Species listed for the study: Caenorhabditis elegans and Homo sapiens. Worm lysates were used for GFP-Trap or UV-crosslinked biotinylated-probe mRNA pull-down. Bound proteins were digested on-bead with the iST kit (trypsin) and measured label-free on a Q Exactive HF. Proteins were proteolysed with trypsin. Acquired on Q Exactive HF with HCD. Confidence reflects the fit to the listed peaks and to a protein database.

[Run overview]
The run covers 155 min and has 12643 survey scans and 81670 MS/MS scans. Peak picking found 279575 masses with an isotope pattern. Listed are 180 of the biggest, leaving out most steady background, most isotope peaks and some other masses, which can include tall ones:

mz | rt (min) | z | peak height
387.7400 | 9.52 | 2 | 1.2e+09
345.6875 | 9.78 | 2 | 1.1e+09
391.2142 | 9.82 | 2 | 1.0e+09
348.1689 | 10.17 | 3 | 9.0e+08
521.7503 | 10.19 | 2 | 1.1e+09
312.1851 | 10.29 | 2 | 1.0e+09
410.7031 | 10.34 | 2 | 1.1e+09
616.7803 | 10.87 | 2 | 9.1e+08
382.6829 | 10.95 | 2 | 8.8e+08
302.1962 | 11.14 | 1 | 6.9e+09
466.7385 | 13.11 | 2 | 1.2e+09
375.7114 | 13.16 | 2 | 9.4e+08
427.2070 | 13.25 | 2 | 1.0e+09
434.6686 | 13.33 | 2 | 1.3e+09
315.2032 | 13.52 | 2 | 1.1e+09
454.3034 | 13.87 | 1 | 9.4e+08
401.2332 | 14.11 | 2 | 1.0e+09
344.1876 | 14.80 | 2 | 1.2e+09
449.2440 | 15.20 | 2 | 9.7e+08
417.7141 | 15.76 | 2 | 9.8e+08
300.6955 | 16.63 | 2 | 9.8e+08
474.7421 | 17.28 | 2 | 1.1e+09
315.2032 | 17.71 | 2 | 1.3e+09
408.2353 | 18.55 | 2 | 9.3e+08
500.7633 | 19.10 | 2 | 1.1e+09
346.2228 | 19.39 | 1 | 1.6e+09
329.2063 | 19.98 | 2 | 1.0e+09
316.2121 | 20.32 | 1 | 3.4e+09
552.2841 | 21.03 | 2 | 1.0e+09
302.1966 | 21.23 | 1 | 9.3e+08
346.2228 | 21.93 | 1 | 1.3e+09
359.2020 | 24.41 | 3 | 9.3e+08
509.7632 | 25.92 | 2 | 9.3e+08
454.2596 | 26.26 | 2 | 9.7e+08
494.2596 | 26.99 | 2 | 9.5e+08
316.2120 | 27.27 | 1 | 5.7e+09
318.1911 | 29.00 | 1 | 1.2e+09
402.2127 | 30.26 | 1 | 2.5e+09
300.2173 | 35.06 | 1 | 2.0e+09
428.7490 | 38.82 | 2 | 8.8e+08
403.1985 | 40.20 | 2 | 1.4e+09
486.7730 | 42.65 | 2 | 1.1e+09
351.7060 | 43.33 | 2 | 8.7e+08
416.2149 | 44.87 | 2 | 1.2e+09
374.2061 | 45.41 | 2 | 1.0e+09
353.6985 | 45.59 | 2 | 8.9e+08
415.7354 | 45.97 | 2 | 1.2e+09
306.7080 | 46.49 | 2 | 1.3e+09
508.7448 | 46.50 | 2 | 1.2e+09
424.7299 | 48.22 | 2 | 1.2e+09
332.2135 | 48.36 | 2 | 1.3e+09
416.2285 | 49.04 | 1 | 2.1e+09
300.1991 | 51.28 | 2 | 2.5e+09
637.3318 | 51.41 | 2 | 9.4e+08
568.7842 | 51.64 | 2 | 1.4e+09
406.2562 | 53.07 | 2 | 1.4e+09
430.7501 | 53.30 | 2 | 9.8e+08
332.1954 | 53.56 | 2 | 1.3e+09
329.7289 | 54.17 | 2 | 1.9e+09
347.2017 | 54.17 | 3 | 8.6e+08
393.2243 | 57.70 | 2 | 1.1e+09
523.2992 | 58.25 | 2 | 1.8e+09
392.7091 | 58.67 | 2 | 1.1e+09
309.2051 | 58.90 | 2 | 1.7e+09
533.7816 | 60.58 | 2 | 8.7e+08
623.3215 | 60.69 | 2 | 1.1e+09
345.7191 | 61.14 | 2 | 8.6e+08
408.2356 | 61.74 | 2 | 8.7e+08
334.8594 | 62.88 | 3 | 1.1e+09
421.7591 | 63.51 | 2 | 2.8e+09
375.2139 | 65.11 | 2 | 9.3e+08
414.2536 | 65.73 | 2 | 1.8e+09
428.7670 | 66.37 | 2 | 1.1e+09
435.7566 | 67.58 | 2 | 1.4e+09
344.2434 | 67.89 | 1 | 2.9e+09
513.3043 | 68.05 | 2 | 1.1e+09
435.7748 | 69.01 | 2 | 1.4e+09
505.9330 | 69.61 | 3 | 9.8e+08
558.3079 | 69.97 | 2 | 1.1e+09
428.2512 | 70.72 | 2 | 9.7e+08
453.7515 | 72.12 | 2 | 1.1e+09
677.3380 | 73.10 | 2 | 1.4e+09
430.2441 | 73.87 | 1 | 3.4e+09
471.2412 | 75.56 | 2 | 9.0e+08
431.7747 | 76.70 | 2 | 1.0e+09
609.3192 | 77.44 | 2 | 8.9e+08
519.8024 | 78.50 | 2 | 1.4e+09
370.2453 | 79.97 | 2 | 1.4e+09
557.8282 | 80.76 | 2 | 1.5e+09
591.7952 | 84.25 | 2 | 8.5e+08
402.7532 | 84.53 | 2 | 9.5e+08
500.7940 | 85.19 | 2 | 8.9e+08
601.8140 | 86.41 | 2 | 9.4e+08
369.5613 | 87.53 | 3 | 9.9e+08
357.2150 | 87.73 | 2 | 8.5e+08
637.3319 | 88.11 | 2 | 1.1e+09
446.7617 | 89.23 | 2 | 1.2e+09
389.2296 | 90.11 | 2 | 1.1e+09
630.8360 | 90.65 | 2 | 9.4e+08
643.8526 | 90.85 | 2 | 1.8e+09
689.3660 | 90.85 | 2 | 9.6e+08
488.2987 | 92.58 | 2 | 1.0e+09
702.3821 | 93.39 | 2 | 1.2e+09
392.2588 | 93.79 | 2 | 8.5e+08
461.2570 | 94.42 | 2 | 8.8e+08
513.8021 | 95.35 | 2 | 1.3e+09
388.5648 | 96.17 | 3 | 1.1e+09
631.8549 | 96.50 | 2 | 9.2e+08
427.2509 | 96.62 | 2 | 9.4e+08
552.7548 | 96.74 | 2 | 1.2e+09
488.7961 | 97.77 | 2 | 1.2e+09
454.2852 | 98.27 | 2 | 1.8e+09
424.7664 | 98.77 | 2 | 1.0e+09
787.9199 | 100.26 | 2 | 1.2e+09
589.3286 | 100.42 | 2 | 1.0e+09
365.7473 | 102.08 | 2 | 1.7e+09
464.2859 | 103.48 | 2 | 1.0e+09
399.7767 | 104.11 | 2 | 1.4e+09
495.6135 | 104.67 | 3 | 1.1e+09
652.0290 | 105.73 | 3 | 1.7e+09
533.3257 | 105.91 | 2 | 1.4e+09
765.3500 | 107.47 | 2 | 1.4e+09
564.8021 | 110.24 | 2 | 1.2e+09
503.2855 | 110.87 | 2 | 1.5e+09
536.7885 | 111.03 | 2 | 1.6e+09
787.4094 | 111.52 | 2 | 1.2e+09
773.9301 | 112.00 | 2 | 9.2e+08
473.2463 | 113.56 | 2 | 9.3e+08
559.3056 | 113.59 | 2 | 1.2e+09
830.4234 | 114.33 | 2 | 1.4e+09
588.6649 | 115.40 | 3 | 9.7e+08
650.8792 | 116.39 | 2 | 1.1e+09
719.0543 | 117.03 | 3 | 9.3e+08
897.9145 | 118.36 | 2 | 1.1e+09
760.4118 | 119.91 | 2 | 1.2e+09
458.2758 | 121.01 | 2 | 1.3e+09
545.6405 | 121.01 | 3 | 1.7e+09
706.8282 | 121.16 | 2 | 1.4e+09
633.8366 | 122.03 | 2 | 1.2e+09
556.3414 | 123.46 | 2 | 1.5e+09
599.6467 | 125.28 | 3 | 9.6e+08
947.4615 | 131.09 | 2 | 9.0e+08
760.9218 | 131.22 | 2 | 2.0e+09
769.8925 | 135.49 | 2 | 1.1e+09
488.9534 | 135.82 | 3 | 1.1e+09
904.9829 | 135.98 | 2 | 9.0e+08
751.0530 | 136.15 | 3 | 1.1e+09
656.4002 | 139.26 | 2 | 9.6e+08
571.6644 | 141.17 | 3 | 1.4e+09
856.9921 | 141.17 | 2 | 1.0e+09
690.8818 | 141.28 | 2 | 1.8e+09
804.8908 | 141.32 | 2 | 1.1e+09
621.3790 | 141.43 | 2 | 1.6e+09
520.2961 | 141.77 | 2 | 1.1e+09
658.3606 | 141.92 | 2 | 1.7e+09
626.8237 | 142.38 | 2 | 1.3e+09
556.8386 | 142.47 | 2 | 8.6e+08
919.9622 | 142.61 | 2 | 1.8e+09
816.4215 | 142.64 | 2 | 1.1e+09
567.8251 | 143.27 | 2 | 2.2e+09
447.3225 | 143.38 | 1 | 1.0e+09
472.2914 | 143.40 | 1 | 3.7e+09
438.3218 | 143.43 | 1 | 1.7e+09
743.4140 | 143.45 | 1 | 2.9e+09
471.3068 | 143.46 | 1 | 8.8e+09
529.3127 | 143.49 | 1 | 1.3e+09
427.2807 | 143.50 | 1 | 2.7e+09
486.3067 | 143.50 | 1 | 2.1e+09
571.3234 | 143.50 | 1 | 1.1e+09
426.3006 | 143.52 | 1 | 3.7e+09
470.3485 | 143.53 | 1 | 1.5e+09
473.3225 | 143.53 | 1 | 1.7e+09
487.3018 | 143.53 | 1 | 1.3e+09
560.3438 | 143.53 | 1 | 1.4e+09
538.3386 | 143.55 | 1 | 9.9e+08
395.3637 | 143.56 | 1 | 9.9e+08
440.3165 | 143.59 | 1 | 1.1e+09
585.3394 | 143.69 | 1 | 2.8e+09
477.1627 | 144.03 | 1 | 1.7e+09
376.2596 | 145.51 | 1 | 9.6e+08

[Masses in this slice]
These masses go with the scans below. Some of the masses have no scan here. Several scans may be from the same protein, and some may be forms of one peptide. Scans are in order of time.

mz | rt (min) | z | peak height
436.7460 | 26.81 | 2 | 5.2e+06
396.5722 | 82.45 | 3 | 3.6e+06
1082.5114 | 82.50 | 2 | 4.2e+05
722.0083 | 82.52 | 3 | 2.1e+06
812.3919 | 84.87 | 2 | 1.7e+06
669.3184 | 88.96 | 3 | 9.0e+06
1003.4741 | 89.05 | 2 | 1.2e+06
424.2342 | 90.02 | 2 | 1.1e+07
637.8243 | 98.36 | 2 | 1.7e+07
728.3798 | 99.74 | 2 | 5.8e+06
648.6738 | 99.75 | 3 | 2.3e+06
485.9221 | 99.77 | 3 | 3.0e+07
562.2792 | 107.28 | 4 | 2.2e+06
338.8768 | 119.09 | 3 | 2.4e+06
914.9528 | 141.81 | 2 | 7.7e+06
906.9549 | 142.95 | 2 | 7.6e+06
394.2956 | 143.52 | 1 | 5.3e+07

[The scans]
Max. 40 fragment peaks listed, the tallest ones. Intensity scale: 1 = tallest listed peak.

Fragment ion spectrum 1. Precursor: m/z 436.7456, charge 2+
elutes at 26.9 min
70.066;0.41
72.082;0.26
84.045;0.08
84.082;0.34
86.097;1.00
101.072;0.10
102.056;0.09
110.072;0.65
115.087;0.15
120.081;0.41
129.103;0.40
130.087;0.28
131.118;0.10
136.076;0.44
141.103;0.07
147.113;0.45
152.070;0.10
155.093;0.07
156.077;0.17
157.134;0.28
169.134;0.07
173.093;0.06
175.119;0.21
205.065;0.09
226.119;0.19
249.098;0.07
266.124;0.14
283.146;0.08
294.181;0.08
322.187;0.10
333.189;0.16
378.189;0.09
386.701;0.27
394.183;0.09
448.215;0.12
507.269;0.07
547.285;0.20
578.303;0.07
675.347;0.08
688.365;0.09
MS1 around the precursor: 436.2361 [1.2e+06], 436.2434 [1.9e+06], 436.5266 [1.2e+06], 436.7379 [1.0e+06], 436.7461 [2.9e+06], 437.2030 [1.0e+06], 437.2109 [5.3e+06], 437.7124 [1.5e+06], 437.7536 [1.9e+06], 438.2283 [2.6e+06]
Call: HQQLAFK selected as M+1
Match probability: 95%
Close rivals: nothing close
Source protein: Piwi-like protein 1 (prg-1, P90786)
Ions assigned:
70.066;0.41 [?]
72.082;0.26 [?]
84.045;0.08 [imm. Q-17]
84.082;0.34 [imm. K-17]
86.097;1.00 [imm. L/I]
101.072;0.10 [imm. Q]
102.056;0.09 [?]
110.072;0.65 [imm. H]
115.087;0.15 [?]
120.081;0.41 [imm. F]
129.103;0.40 [y1-18]
130.087;0.28 [y1-17]
131.118;0.10 [?]
136.076;0.44 [?]
141.103;0.07 [?]
147.113;0.45 [y1]
152.070;0.10 [?]
155.093;0.07 [?]
156.077;0.17 [?]
157.134;0.28 [?]
169.134;0.07 [?]
173.093;0.06 [?]
175.119;0.21 [?]
205.065;0.09 [?]
226.119;0.19 [?]
249.098;0.07 [b2-17]
266.124;0.14 [b2]
283.146;0.08 [?]
294.181;0.08 [y2]
322.187;0.10 [?]
333.189;0.16 [?]
378.189;0.09 [?]
386.701;0.27 [?]
394.183;0.09 [b3]
448.215;0.12 [?]
507.269;0.07 [b4]
547.285;0.20 [?]
578.303;0.07 [b5]
675.347;0.08 [?]
688.365;0.09 [?]

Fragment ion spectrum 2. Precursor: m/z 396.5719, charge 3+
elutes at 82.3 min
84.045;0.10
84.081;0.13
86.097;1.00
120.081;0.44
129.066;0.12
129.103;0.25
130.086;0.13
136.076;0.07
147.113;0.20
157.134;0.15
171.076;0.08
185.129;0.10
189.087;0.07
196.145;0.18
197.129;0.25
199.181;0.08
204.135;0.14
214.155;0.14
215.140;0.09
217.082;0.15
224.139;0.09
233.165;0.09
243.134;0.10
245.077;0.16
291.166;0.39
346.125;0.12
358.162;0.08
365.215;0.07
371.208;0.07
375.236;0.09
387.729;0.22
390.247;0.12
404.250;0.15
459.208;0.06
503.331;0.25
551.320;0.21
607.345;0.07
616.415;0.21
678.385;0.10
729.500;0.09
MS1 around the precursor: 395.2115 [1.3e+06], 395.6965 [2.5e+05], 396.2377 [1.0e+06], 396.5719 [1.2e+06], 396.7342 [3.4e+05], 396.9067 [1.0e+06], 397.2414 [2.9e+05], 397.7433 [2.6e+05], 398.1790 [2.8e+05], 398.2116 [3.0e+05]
Call: TDELIILSRK
Match probability: 99%
Close rivals: nothing close
Source protein: Thioredoxin domain-containing protein (txdc-12.2, Q9N5S7)
Ions assigned:
84.045;0.10 [imm. E-18]
84.081;0.13 [imm. K-17]
86.097;1.00 [imm. L/I]
120.081;0.44 [?]
129.066;0.12 [?]
129.103;0.25 [y1-18]
130.086;0.13 [y1-17]
136.076;0.07 [?]
147.113;0.20 [y1]
157.134;0.15 [?]
171.076;0.08 [?]
185.129;0.10 [?]
189.087;0.07 [a2]
196.145;0.18 [?]
197.129;0.25 [?]
199.181;0.08 [?]
204.135;0.14 [?]
214.155;0.14 [?]
215.140;0.09 [?]
217.082;0.15 [b2]
224.139;0.09 [?]
233.165;0.09 [?]
243.134;0.10 [?]
245.077;0.16 [?]
291.166;0.39 [?]
346.125;0.12 [b3]
358.162;0.08 [int DEL]
365.215;0.07 [?]
371.208;0.07 [?]
375.236;0.09 [?]
387.729;0.22 [?]
390.247;0.12 [y3]
404.250;0.15 [?]
459.208;0.06 [b4]
503.331;0.25 [y4]
551.320;0.21 [?]
607.345;0.07 [?]
616.415;0.21 [y5]
678.385;0.10 [?]
729.500;0.09 [y6]

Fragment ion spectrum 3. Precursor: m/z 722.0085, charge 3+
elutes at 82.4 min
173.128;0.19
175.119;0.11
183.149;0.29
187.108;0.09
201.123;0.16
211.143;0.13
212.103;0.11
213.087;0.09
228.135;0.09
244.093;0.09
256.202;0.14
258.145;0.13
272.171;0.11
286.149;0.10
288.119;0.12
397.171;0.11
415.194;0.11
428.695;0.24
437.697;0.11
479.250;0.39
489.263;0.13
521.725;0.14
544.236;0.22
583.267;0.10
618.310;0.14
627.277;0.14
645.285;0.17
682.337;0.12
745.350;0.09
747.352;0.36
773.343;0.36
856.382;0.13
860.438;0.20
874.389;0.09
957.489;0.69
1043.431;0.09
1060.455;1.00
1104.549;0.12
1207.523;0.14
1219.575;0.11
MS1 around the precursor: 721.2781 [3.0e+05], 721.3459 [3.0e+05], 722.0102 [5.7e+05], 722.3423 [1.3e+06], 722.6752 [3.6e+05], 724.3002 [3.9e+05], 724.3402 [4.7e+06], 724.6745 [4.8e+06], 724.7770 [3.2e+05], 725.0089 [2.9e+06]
Call: REEETQTADFPIEENVEK
Match probability: 99%
Close rivals: nothing close
Source protein: Chitin synthase chs-1 (chs-1, G5ECD6)
Ions assigned:
173.128;0.19 [?]
175.119;0.11 [?]
183.149;0.29 [int PI-28]
187.108;0.09 [?]
201.123;0.16 [?]
211.143;0.13 [int PI]
212.103;0.11 [?]
213.087;0.09 [?]
228.135;0.09 [?]
244.093;0.09 [int EN]
256.202;0.14 [?]
258.145;0.13 [y2-18]
272.171;0.11 [?]
286.149;0.10 [b2]
288.119;0.12 [int TAD]
397.171;0.11 [?]
415.194;0.11 [b3]
428.695;0.24 [b7-18^2+]
437.697;0.11 [b7^2+]
479.250;0.39 [y8^2+]
489.263;0.13 [y4]
521.725;0.14 [b9-18^2+]
544.236;0.22 [b4]
583.267;0.10 [?]
618.310;0.14 [y5]
627.277;0.14 [b5-18]
645.285;0.17 [b5]
682.337;0.12 [int PIEENV]
745.350;0.09 [a6]
747.352;0.36 [y6]
773.343;0.36 [b6]
856.382;0.13 [b7-18]
860.438;0.20 [y7]
874.389;0.09 [b7]
957.489;0.69 [y8]
1043.431;0.09 [b9-17]
1060.455;1.00 [b9]
1104.549;0.12 [y9]
1207.523;0.14 [b10]
1219.575;0.11 [y10]

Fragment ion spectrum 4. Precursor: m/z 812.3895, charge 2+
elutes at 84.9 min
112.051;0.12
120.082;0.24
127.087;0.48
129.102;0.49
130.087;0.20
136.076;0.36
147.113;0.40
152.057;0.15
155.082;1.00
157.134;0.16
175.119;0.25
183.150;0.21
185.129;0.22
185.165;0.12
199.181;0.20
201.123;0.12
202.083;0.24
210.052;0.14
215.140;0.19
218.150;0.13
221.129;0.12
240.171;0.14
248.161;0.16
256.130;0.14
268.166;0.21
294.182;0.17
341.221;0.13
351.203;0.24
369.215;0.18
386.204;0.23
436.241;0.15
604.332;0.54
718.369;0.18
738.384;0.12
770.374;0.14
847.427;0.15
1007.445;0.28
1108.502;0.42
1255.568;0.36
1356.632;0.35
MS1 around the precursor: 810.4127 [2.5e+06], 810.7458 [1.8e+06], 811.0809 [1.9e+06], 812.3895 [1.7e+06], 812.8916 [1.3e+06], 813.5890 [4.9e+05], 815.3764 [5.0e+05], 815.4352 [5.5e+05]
Call: GPLTFTC[Carbamidomethyl]ENPASTTK
Match probability: 99%
Close rivals: nothing close
Source protein: Probable ATP-dependent RNA helicase spindle-E (ythc-2, Q20644)
Ions assigned:
112.051;0.12 [?]
120.082;0.24 [imm. F]
127.087;0.48 [a2]
129.102;0.49 [y1-18]
130.087;0.20 [y1-17]
136.076;0.36 [?]
147.113;0.40 [y1]
152.057;0.15 [?]
155.082;1.00 [b2]
157.134;0.16 [?]
175.119;0.25 [?]
183.150;0.21 [?]
185.129;0.22 [?]
185.165;0.12 [?]
199.181;0.20 [?]
201.123;0.12 [?]
202.083;0.24 [?]
210.052;0.14 [?]
215.140;0.19 [int LT]
218.150;0.13 [?]
221.129;0.12 [?]
240.171;0.14 [a3]
248.161;0.16 [y2]
256.130;0.14 [int PAS]
268.166;0.21 [b3]
294.182;0.17 [?]
341.221;0.13 [a4]
351.203;0.24 [b4-18]
369.215;0.18 [b4]
386.204;0.23 [?]
436.241;0.15 [y4]
604.332;0.54 [y6]
718.369;0.18 [y7]
738.384;0.12 [?]
770.374;0.14 [?]
847.427;0.15 [y8]
1007.445;0.28 [y9]
1108.502;0.42 [y10]
1255.568;0.36 [y11]
1356.632;0.35 [?]

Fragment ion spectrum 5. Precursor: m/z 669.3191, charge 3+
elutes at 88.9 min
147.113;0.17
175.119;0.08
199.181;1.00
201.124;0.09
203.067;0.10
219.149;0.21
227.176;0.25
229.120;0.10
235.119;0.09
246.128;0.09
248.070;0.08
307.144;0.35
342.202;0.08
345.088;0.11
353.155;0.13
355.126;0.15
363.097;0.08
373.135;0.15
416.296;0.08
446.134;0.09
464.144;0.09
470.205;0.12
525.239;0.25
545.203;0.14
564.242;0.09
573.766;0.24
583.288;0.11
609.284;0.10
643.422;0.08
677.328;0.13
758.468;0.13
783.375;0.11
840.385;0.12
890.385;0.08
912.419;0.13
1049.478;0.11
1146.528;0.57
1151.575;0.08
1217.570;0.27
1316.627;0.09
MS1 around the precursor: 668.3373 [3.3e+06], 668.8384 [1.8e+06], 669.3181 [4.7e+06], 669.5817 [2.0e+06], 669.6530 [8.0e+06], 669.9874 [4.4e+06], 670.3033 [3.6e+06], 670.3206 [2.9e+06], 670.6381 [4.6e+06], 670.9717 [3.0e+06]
Call: LLDSC[Carbamidomethyl]TVAPHEAELYC[Carbamidomethyl]K
Match probability: 99%
Close rivals: nothing close
Source protein: Cysteine-rich protein 1 (mlp-1, H2KZV8)
Ions assigned:
147.113;0.17 [y1]
175.119;0.08 [?]
199.181;1.00 [a2]
201.124;0.09 [int TV]
203.067;0.10 [int DS]
219.149;0.21 [?]
227.176;0.25 [b2]
229.120;0.10 [int LD]
235.119;0.09 [int PH]
246.128;0.09 [?]
248.070;0.08 [int SC[Carbamidomethyl]]
307.144;0.35 [y2]
342.202;0.08 [b3]
345.088;0.11 [int DSC[Carbamidomethyl]-18]
353.155;0.13 [?]
355.126;0.15 [?]
363.097;0.08 [int DSC[Carbamidomethyl]]
373.135;0.15 [?]
416.296;0.08 [?]
446.134;0.09 [?]
464.144;0.09 [int DSC[Carbamidomethyl]T]
470.205;0.12 [y3]
525.239;0.25 [y8^2+]
545.203;0.14 [?]
564.242;0.09 [int PHEAE]
573.766;0.24 [y9^2+]
583.288;0.11 [y4]
609.284;0.10 [y10^2+]
643.422;0.08 [?]
677.328;0.13 [int PHEAEL]
758.468;0.13 [?]
783.375;0.11 [y6]
840.385;0.12 [?]
890.385;0.08 [y15^2+]
912.419;0.13 [y7]
1049.478;0.11 [y8]
1146.528;0.57 [y9]
1151.575;0.08 [?]
1217.570;0.27 [y10]
1316.627;0.09 [y11]

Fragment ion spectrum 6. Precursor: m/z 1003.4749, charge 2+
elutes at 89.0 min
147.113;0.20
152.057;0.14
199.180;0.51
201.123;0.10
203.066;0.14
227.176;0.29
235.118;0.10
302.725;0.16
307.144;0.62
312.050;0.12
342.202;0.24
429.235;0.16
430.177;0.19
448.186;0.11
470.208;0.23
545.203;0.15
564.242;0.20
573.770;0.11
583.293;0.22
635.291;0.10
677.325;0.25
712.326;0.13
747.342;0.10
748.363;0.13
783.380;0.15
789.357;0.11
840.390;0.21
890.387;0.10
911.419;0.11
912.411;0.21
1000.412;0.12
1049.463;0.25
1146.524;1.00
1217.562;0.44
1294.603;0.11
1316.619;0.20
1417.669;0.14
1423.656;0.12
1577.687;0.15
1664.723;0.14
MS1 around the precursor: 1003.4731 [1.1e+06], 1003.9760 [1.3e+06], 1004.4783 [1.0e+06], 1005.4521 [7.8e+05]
The same neutral mass as scan 5, at another charge and at about the same time. The peaks in common include that scan's y6, y7, y8, y9, y9^2+, y10, y11 and y15^2+.
Call: LLDSC[Carbamidomethyl]TVAPHEAELYC[Carbamidomethyl]K
Match probability: 99%
Close rivals: nothing close
Source protein: Cysteine-rich protein 1 (mlp-1, H2KZV8)
Ions assigned:
147.113;0.20 [y1]
152.057;0.14 [?]
199.180;0.51 [a2]
201.123;0.10 [int TV]
203.066;0.14 [int DS]
227.176;0.29 [b2]
235.118;0.10 [int PH]
302.725;0.16 [?]
307.144;0.62 [y2]
312.050;0.12 [?]
342.202;0.24 [b3]
429.235;0.16 [b4]
430.177;0.19 [?]
448.186;0.11 [int SC[Carbamidomethyl]TV]
470.208;0.23 [y3]
545.203;0.15 [?]
564.242;0.20 [int PHEAE]
573.770;0.11 [y9^2+]
583.293;0.22 [y4]
635.291;0.10 [?]
677.325;0.25 [int PHEAEL]
712.326;0.13 [y5]
747.342;0.10 [?]
748.363;0.13 [?]
783.380;0.15 [y6]
789.357;0.11 [y13^2+]
840.390;0.21 [?]
890.387;0.10 [y15^2+]
911.419;0.11 [?]
912.411;0.21 [y7]
1000.412;0.12 [?]
1049.463;0.25 [y8]
1146.524;1.00 [y9]
1217.562;0.44 [y10]
1294.603;0.11 [b12]
1316.619;0.20 [y11]
1417.669;0.14 [y12]
1423.656;0.12 [b13]
1577.687;0.15 [y13]
1664.723;0.14 [y14]

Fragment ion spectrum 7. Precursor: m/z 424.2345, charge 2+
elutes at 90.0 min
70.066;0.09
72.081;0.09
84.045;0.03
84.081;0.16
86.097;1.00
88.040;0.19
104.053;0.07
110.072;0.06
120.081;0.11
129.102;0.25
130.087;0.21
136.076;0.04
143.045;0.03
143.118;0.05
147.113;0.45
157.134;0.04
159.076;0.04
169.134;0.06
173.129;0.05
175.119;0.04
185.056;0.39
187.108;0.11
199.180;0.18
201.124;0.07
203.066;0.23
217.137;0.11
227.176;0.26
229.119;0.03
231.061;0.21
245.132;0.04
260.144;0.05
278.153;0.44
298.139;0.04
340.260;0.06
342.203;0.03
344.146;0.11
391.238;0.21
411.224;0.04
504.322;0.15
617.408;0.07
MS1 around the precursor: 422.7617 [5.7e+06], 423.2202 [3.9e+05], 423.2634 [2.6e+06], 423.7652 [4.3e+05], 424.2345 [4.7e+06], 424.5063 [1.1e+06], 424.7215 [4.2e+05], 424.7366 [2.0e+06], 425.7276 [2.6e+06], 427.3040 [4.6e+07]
Call: DDLIIMK
Match probability: 99%
Close rivals: nothing close
Source protein: Aminomethyltransferase (gcst-1, Q22968)
Ions assigned:
70.066;0.09 [?]
72.081;0.09 [?]
84.045;0.03 [?]
84.081;0.16 [imm. K-17]
86.097;1.00 [imm. L/I]
88.040;0.19 [a1]
104.053;0.07 [imm. M]
110.072;0.06 [?]
120.081;0.11 [?]
129.102;0.25 [y1-18]
130.087;0.21 [y1-17]
136.076;0.04 [?]
143.045;0.03 [?]
143.118;0.05 [?]
147.113;0.45 [y1]
157.134;0.04 [?]
159.076;0.04 [?]
169.134;0.06 [?]
173.129;0.05 [?]
175.119;0.04 [?]
185.056;0.39 [?]
187.108;0.11 [?]
199.180;0.18 [int LI-28]
201.124;0.07 [int DL-28]
203.066;0.23 [a2]
217.137;0.11 [int IM-28]
227.176;0.26 [int LI]
229.119;0.03 [int DL]
231.061;0.21 [b2]
245.132;0.04 [int IM]
260.144;0.05 [y2-18]
278.153;0.44 [y2]
298.139;0.04 [?]
340.260;0.06 [int LII]
342.203;0.03 [int DLI]
344.146;0.11 [b3]
391.238;0.21 [y3]
411.224;0.04 [?]
504.322;0.15 [y4]
617.408;0.07 [y5]

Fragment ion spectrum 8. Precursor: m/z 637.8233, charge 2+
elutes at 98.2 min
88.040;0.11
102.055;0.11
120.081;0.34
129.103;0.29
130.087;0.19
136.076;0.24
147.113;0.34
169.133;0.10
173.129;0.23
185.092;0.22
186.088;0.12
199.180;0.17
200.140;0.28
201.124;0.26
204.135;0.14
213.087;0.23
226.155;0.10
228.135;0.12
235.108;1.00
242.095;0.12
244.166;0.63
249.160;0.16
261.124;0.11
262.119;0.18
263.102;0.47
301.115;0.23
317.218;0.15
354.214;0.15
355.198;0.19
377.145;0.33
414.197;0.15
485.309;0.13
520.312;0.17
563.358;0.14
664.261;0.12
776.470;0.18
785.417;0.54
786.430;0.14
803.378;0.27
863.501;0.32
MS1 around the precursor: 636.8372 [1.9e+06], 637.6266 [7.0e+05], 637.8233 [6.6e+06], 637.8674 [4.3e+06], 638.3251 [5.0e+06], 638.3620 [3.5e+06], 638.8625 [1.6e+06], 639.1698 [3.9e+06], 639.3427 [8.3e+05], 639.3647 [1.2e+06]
Call: QMIVPELDDSK
Match probability: 60%
Close rivals: nothing close
Source protein: BAAT/acyl-CoA thioester hydrolase protein (C31H5.6, B3WFZ3), if the peptide is right
Ions assigned:
88.040;0.11 [imm. D]
102.055;0.11 [imm. E]
120.081;0.34 [?]
129.103;0.29 [y1-18]
130.087;0.19 [y1-17]
136.076;0.24 [?]
147.113;0.34 [y1]
169.133;0.10 [?]
173.129;0.23 [?]
185.092;0.22 [?]
186.088;0.12 [?]
199.180;0.17 [?]
200.140;0.28 [?]
201.124;0.26 [?]
204.135;0.14 [?]
213.087;0.23 [?]
226.155;0.10 [?]
228.135;0.12 [?]
235.108;1.00 [?]
242.095;0.12 [b2-18]
244.166;0.63 [?]
249.160;0.16 [?]
261.124;0.11 [?]
262.119;0.18 [?]
263.102;0.47 [?]
301.115;0.23 [?]
317.218;0.15 [?]
354.214;0.15 [?]
355.198;0.19 [?]
377.145;0.33 [?]
414.197;0.15 [?]
485.309;0.13 [?]
520.312;0.17 [?]
563.358;0.14 [?]
664.261;0.12 [?]
776.470;0.18 [?]
785.417;0.54 [?]
786.430;0.14 [?]
803.378;0.27 [y7]
863.501;0.32 [?]

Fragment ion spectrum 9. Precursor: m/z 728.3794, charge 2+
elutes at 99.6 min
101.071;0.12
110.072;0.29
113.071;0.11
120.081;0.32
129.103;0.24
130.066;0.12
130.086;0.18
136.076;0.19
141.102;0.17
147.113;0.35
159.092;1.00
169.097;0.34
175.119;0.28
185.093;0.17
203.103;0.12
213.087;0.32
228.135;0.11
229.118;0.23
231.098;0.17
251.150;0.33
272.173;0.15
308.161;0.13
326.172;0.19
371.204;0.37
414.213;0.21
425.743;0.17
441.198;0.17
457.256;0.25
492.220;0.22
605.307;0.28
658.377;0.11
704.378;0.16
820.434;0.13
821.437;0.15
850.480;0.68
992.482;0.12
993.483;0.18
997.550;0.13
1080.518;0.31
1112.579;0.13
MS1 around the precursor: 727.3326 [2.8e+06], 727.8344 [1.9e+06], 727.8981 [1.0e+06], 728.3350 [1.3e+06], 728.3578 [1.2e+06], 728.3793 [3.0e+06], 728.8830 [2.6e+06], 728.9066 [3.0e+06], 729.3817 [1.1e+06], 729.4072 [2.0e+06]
Call: ETLDFPGAEHIVK
Match probability: 90%
Close rivals: nothing close
Source protein: Aminomethyltransferase (gcst-1, Q22968)
Ions assigned:
101.071;0.12 [?]
110.072;0.29 [imm. H]
113.071;0.11 [?]
120.081;0.32 [imm. F]
129.103;0.24 [y1-18]
130.066;0.12 [?]
130.086;0.18 [y1-17]
136.076;0.19 [?]
141.102;0.17 [?]
147.113;0.35 [y1]
159.092;1.00 [?]
169.097;0.34 [?]
175.119;0.28 [?]
185.093;0.17 [?]
203.103;0.12 [a2]
213.087;0.32 [b2-18]
228.135;0.11 [?]
229.118;0.23 [?]
231.098;0.17 [b2]
251.150;0.33 [?]
272.173;0.15 [?]
308.161;0.13 [?]
326.172;0.19 [b3-18]
371.204;0.37 [?]
414.213;0.21 [?]
425.743;0.17 [y8^2+]
441.198;0.17 [b4-18]
457.256;0.25 [?]
492.220;0.22 [int PGAEH]
605.307;0.28 [int PGAEHI]
658.377;0.11 [?]
704.378;0.16 [?]
820.434;0.13 [?]
821.437;0.15 [?]
850.480;0.68 [y8]
992.482;0.12 [?]
993.483;0.18 [?]
997.550;0.13 [y9]
1080.518;0.31 [?]
1112.579;0.13 [y10]

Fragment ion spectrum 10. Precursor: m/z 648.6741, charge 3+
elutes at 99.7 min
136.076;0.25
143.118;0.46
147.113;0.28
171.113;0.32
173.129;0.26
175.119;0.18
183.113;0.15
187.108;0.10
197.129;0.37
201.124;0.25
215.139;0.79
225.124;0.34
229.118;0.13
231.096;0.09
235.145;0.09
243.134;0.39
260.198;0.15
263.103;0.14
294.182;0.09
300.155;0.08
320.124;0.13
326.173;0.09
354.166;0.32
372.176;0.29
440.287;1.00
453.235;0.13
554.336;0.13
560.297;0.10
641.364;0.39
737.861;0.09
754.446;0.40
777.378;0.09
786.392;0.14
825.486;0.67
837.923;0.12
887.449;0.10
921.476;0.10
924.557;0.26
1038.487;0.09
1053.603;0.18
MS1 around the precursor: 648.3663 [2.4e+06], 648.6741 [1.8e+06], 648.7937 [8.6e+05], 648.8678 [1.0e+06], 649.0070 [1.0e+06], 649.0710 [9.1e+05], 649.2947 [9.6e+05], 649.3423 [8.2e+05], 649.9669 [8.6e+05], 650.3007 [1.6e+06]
Call: AVVSINGPHAQC[Carbamidomethyl]SYSLLK
Match probability: 90%
Close rivals: nothing close
Source protein: BAAT/acyl-CoA thioester hydrolase protein (C31H5.6, B3WFZ3)
Ions assigned:
136.076;0.25 [imm. Y]
143.118;0.46 [a2]
147.113;0.28 [y1]
171.113;0.32 [b2]
173.129;0.26 [?]
175.119;0.18 [?]
183.113;0.15 [?]
187.108;0.10 [?]
197.129;0.37 [?]
201.124;0.25 [?]
215.139;0.79 [?]
225.124;0.34 [?]
229.118;0.13 [?]
231.096;0.09 [?]
235.145;0.09 [?]
243.134;0.39 [?]
260.198;0.15 [y2]
263.103;0.14 [?]
294.182;0.09 [?]
300.155;0.08 [?]
320.124;0.13 [?]
326.173;0.09 [?]
354.166;0.32 [?]
372.176;0.29 [?]
440.287;1.00 [?]
453.235;0.13 [?]
554.336;0.13 [?]
560.297;0.10 [?]
641.364;0.39 [b7]
737.861;0.09 [y13^2+]
754.446;0.40 [?]
777.378;0.09 [?]
786.392;0.14 [?]
825.486;0.67 [?]
837.923;0.12 [y15^2+]
887.449;0.10 [y16^2+]
921.476;0.10 [?]
924.557;0.26 [?]
1038.487;0.09 [?]
1053.603;0.18 [?]

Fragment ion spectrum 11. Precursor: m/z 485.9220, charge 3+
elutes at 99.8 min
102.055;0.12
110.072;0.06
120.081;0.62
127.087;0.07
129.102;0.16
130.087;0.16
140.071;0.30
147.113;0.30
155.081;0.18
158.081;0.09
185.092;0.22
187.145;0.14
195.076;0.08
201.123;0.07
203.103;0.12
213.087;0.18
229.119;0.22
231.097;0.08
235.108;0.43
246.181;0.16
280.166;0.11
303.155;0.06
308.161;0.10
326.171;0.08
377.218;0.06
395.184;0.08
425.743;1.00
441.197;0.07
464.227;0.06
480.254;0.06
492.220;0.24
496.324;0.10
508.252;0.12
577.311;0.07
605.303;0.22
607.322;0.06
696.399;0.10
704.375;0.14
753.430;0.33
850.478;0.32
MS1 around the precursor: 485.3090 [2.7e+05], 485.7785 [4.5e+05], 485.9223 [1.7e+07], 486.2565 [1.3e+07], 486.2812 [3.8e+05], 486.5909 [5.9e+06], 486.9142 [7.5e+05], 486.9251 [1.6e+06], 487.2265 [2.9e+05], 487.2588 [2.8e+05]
Same neutral mass as scan 9, in a different charge state and at about the same time. The peaks in common include that scan's b2, y1, y8 and y8^2+.
Call: ETLDFPGAEHIVK
Match probability: 99%
Close rivals: nothing close
Source protein: Aminomethyltransferase (gcst-1, Q22968)
Ions assigned:
102.055;0.12 [a1]
110.072;0.06 [imm. H]
120.081;0.62 [imm. F]
127.087;0.07 [int PG-28]
129.102;0.16 [y1-18]
130.087;0.16 [y1-17]
140.071;0.30 [?]
147.113;0.30 [y1]
155.081;0.18 [int PG]
158.081;0.09 [?]
185.092;0.22 [?]
187.145;0.14 [?]
195.076;0.08 [?]
201.123;0.07 [int LD-28]
203.103;0.12 [a2]
213.087;0.18 [b2-18]
229.119;0.22 [int LD]
231.097;0.08 [b2]
235.108;0.43 [?]
246.181;0.16 [y2]
280.166;0.11 [?]
303.155;0.06 [?]
308.161;0.10 [?]
326.171;0.08 [b3-18]
377.218;0.06 [y7^2+]
395.184;0.08 [?]
425.743;1.00 [y8^2+]
441.197;0.07 [b4-18]
464.227;0.06 [?]
480.254;0.06 [?]
492.220;0.24 [int PGAEH]
496.324;0.10 [y4]
508.252;0.12 [?]
577.311;0.07 [?]
605.303;0.22 [int PGAEHI]
607.322;0.06 [?]
696.399;0.10 [y6]
704.375;0.14 [?]
753.430;0.33 [y7]
850.478;0.32 [y8]

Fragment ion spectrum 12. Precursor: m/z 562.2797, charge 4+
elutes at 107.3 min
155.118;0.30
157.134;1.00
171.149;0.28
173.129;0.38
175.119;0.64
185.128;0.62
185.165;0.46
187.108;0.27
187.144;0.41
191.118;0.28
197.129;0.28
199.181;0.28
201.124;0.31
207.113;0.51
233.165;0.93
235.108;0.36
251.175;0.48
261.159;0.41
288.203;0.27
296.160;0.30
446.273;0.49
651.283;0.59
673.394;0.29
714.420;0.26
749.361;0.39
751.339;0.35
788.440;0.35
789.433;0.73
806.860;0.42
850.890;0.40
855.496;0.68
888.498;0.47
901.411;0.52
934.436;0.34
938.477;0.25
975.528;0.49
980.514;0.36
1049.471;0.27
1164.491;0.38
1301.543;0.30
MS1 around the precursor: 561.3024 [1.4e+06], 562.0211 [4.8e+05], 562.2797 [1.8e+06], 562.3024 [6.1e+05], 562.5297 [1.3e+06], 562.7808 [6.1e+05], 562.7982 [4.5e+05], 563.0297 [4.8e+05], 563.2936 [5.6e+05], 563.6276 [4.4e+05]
Call: LAFLTAQSLHDDAN[Deamidated]GC[Carbamidomethyl]LRDK
Match probability: 25%
Close rivals: LAFLTAQSLHDDANGC[Carbamidomethyl]LR[Deamidated]DK [10%]
Source protein: Piwi-like protein 1 (prg-1, P90786), if the peptide is right
Ions assigned (first sequence):
155.118;0.30 [?]
157.134;1.00 [a2]
171.149;0.28 [?]
173.129;0.38 [?]
175.119;0.64 [?]
185.128;0.62 [b2]
185.165;0.46 [?]
187.108;0.27 [?]
187.144;0.41 [?]
191.118;0.28 [?]
197.129;0.28 [?]
199.181;0.28 [?]
201.124;0.31 [?]
207.113;0.51 [?]
233.165;0.93 [?]
235.108;0.36 [?]
251.175;0.48 [?]
261.159;0.41 [?]
288.203;0.27 [?]
296.160;0.30 [?]
446.273;0.49 [?]
651.283;0.59 [y11^2+]
673.394;0.29 [?]
714.420;0.26 [?]
749.361;0.39 [?]
751.339;0.35 [y13^2+]
788.440;0.35 [?]
789.433;0.73 [?]
806.860;0.42 [y14-17^2+]
850.890;0.40 [y15^2+]
855.496;0.68 [?]
888.498;0.47 [?]
901.411;0.52 [y16^2+]
934.436;0.34 [y8]
938.477;0.25 [?]
975.528;0.49 [?]
980.514;0.36 [?]
1049.471;0.27 [y9]
1164.491;0.38 [y10]
1301.543;0.30 [y11]

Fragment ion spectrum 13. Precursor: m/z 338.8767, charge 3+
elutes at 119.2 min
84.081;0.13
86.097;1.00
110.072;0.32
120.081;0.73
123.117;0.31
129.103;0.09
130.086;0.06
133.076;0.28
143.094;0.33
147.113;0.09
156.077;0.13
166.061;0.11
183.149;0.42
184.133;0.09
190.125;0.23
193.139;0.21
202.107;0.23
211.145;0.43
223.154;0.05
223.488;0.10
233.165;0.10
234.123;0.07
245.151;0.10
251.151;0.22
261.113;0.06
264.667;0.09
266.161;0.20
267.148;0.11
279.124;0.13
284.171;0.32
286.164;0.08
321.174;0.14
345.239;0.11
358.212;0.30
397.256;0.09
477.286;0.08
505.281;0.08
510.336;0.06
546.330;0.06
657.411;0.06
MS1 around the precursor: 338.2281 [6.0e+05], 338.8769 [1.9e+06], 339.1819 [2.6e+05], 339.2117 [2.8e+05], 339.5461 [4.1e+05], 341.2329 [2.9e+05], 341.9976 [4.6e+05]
Call: PIFFLIHK
Match probability: 99%
Close rivals: nothing close
Source protein: Thioredoxin domain-containing protein (txdc-12.2, Q9N5S7)
Ions assigned:
84.081;0.13 [imm. K-17]
86.097;1.00 [imm. L/I]
110.072;0.32 [imm. H]
120.081;0.73 [imm. F]
123.117;0.31 [?]
129.103;0.09 [y1-18]
130.086;0.06 [y1-17]
133.076;0.28 [?]
143.094;0.33 [?]
147.113;0.09 [y1]
156.077;0.13 [?]
166.061;0.11 [?]
183.149;0.42 [a2]
184.133;0.09 [?]
190.125;0.23 [?]
193.139;0.21 [?]
202.107;0.23 [?]
211.145;0.43 [b2]
223.154;0.05 [int IH-28]
223.488;0.10 [?]
233.165;0.10 [?]
234.123;0.07 [?]
245.151;0.10 [?]
251.151;0.22 [int IH]
261.113;0.06 [?]
264.667;0.09 [?]
266.161;0.20 [y2-18]
267.148;0.11 [y2-17]
279.124;0.13 [?]
284.171;0.32 [y2]
286.164;0.08 [?]
321.174;0.14 [?]
345.239;0.11 [?]
358.212;0.30 [b3]
397.256;0.09 [y3]
477.286;0.08 [a4]
505.281;0.08 [b4]
510.336;0.06 [y4]
546.330;0.06 [?]
657.411;0.06 [y5]

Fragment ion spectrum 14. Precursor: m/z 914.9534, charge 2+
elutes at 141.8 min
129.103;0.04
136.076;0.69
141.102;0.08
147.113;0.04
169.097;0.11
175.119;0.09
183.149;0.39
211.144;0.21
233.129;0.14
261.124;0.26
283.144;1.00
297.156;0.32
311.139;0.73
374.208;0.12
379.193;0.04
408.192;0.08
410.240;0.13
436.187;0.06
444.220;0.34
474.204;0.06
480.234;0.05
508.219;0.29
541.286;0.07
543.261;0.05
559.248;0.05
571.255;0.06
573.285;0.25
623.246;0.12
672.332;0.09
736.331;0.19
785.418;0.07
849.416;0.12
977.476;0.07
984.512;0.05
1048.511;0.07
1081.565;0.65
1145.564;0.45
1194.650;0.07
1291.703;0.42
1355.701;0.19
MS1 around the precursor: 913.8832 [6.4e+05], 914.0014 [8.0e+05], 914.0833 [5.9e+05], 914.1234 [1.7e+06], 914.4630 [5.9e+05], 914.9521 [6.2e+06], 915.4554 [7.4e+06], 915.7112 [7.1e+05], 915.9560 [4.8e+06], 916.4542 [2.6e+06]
Call: YFYPLPAQIIDGM[Oxidation]ER
Match probability: 99%
Close rivals: nothing close
Source protein: Thioredoxin domain-containing protein (txdc-12.2, Q9N5S7)
Ions assigned:
129.103;0.04 [?]
136.076;0.69 [imm. Y]
141.102;0.08 [int PA-28]
147.113;0.04 [?]
169.097;0.11 [int PA]
175.119;0.09 [y1]
183.149;0.39 [int PL-28]
211.144;0.21 [int PL]
233.129;0.14 [int YP-28]
261.124;0.26 [int YP]
283.144;1.00 [a2]
297.156;0.32 [int PAQ]
311.139;0.73 [b2]
374.208;0.12 [int YPL]
379.193;0.04 [?]
408.192;0.08 [int FYP]
410.240;0.13 [int LPAQ]
436.187;0.06 [?]
444.220;0.34 [y4-64]
474.204;0.06 [b3]
480.234;0.05 [y8-18^2+]
508.219;0.29 [y4]
541.286;0.07 [y10-64^2+]
543.261;0.05 [a4]
559.248;0.05 [y5-64]
571.255;0.06 [b4]
573.285;0.25 [y10^2+]
623.246;0.12 [y5]
672.332;0.09 [y6-64]
736.331;0.19 [y6]
785.418;0.07 [y7-64]
849.416;0.12 [y7]
977.476;0.07 [y8]
984.512;0.05 [y9-64]
1048.511;0.07 [y9]
1081.565;0.65 [y10-64]
1145.564;0.45 [y10]
1194.650;0.07 [y11-64]
1291.703;0.42 [y12-64]
1355.701;0.19 [y12]

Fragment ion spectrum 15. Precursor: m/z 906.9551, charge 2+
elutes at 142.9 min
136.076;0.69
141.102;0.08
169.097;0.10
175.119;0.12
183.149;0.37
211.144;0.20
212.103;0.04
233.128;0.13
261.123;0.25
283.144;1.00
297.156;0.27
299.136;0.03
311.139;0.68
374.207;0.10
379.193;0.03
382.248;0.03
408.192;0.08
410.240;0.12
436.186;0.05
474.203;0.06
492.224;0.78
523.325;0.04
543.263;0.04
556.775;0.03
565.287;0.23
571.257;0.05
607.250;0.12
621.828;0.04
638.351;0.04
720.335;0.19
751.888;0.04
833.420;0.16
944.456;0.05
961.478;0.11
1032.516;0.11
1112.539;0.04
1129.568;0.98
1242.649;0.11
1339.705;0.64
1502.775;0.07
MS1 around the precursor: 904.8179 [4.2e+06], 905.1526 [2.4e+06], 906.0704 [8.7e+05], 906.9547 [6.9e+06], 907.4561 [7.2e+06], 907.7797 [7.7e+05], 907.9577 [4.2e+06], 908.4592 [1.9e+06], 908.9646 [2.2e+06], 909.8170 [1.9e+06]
Relative to scan 14, the neutral mass is about 16.00 Da lighter. Recurring here: that scan's b2, b3, b4 and y1. Moved by the same mass: scan 14's y4 to 492.22, y5 to 607.25, y6 to 720.34, y7 to 833.42, y8 to 961.48.
Call: YFYPLPAQIIDGMER
Match probability: 99%
Close rivals: nothing close
Source protein: Thioredoxin domain-containing protein (txdc-12.2, Q9N5S7)
Ions assigned:
136.076;0.69 [imm. Y]
141.102;0.08 [int PA-28]
169.097;0.10 [int PA]
175.119;0.12 [y1]
183.149;0.37 [int PL-28]
211.144;0.20 [int PL]
212.103;0.04 [?]
233.128;0.13 [int YP-28]
261.123;0.25 [int YP]
283.144;1.00 [a2]
297.156;0.27 [int PAQ]
299.136;0.03 [?]
311.139;0.68 [b2]
374.207;0.10 [int YPL]
379.193;0.03 [?]
382.248;0.03 [?]
408.192;0.08 [int FYP]
410.240;0.12 [int LPAQ]
436.186;0.05 [?]
474.203;0.06 [b3]
492.224;0.78 [y4]
523.325;0.04 [int PAQII]
543.263;0.04 [a4]
556.775;0.03 [y10-17^2+]
565.287;0.23 [y10^2+]
571.257;0.05 [b4]
607.250;0.12 [y5]
621.828;0.04 [y11^2+]
638.351;0.04 [int PAQIID]
720.335;0.19 [y6]
751.888;0.04 [y13^2+]
833.420;0.16 [y7]
944.456;0.05 [y8-17]
961.478;0.11 [y8]
1032.516;0.11 [y9]
1112.539;0.04 [y10-17]
1129.568;0.98 [y10]
1242.649;0.11 [y11]
1339.705;0.64 [y12]
1502.775;0.07 [y13]

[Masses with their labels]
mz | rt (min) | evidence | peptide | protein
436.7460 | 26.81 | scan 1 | HQQLAFK selected as M+1 | prg-1
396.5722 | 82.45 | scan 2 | TDELIILSRK | txdc-12.2
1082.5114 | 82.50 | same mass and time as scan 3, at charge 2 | REEETQTADFPIEENVEK | chs-1
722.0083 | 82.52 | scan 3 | REEETQTADFPIEENVEK | chs-1
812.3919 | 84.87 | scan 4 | GPLTFTC[Carbamidomethyl]ENPASTTK | ythc-2
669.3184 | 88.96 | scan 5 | LLDSC[Carbamidomethyl]TVAPHEAELYC[Carbamidomethyl]K | mlp-1
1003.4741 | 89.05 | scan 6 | LLDSC[Carbamidomethyl]TVAPHEAELYC[Carbamidomethyl]K | mlp-1
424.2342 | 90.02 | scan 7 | DDLIIMK | gcst-1
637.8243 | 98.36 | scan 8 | QMIVPELDDSK (uncertain) | C31H5.6, if the peptide is right
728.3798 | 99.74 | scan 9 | ETLDFPGAEHIVK | gcst-1
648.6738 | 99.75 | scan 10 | AVVSINGPHAQC[Carbamidomethyl]SYSLLK | C31H5.6
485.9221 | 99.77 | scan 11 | ETLDFPGAEHIVK | gcst-1
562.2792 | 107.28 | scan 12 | LAFLTAQSLHDDAN[Deamidated]GC[Carbamidomethyl]LRDK (only a guess) | prg-1, if the peptide is right
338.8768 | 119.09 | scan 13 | PIFFLIHK | txdc-12.2
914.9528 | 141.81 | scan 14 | YFYPLPAQIIDGM[Oxidation]ER | txdc-12.2
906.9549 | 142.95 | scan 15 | YFYPLPAQIIDGMER | txdc-12.2
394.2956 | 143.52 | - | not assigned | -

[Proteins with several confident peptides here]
- Scans 2, 13, 14 and 15: 3 peptides of Thioredoxin domain-containing protein (txdc-12.2, Q9N5S7). These scans cover residues 52-59, 78-87 and 137-151 of its 257 residues.
- Scans 7, 9 and 11: 2 peptides of Aminomethyltransferase (gcst-1, Q22968). These scans cover residues 121-127 and 294-306 of its 402 residues.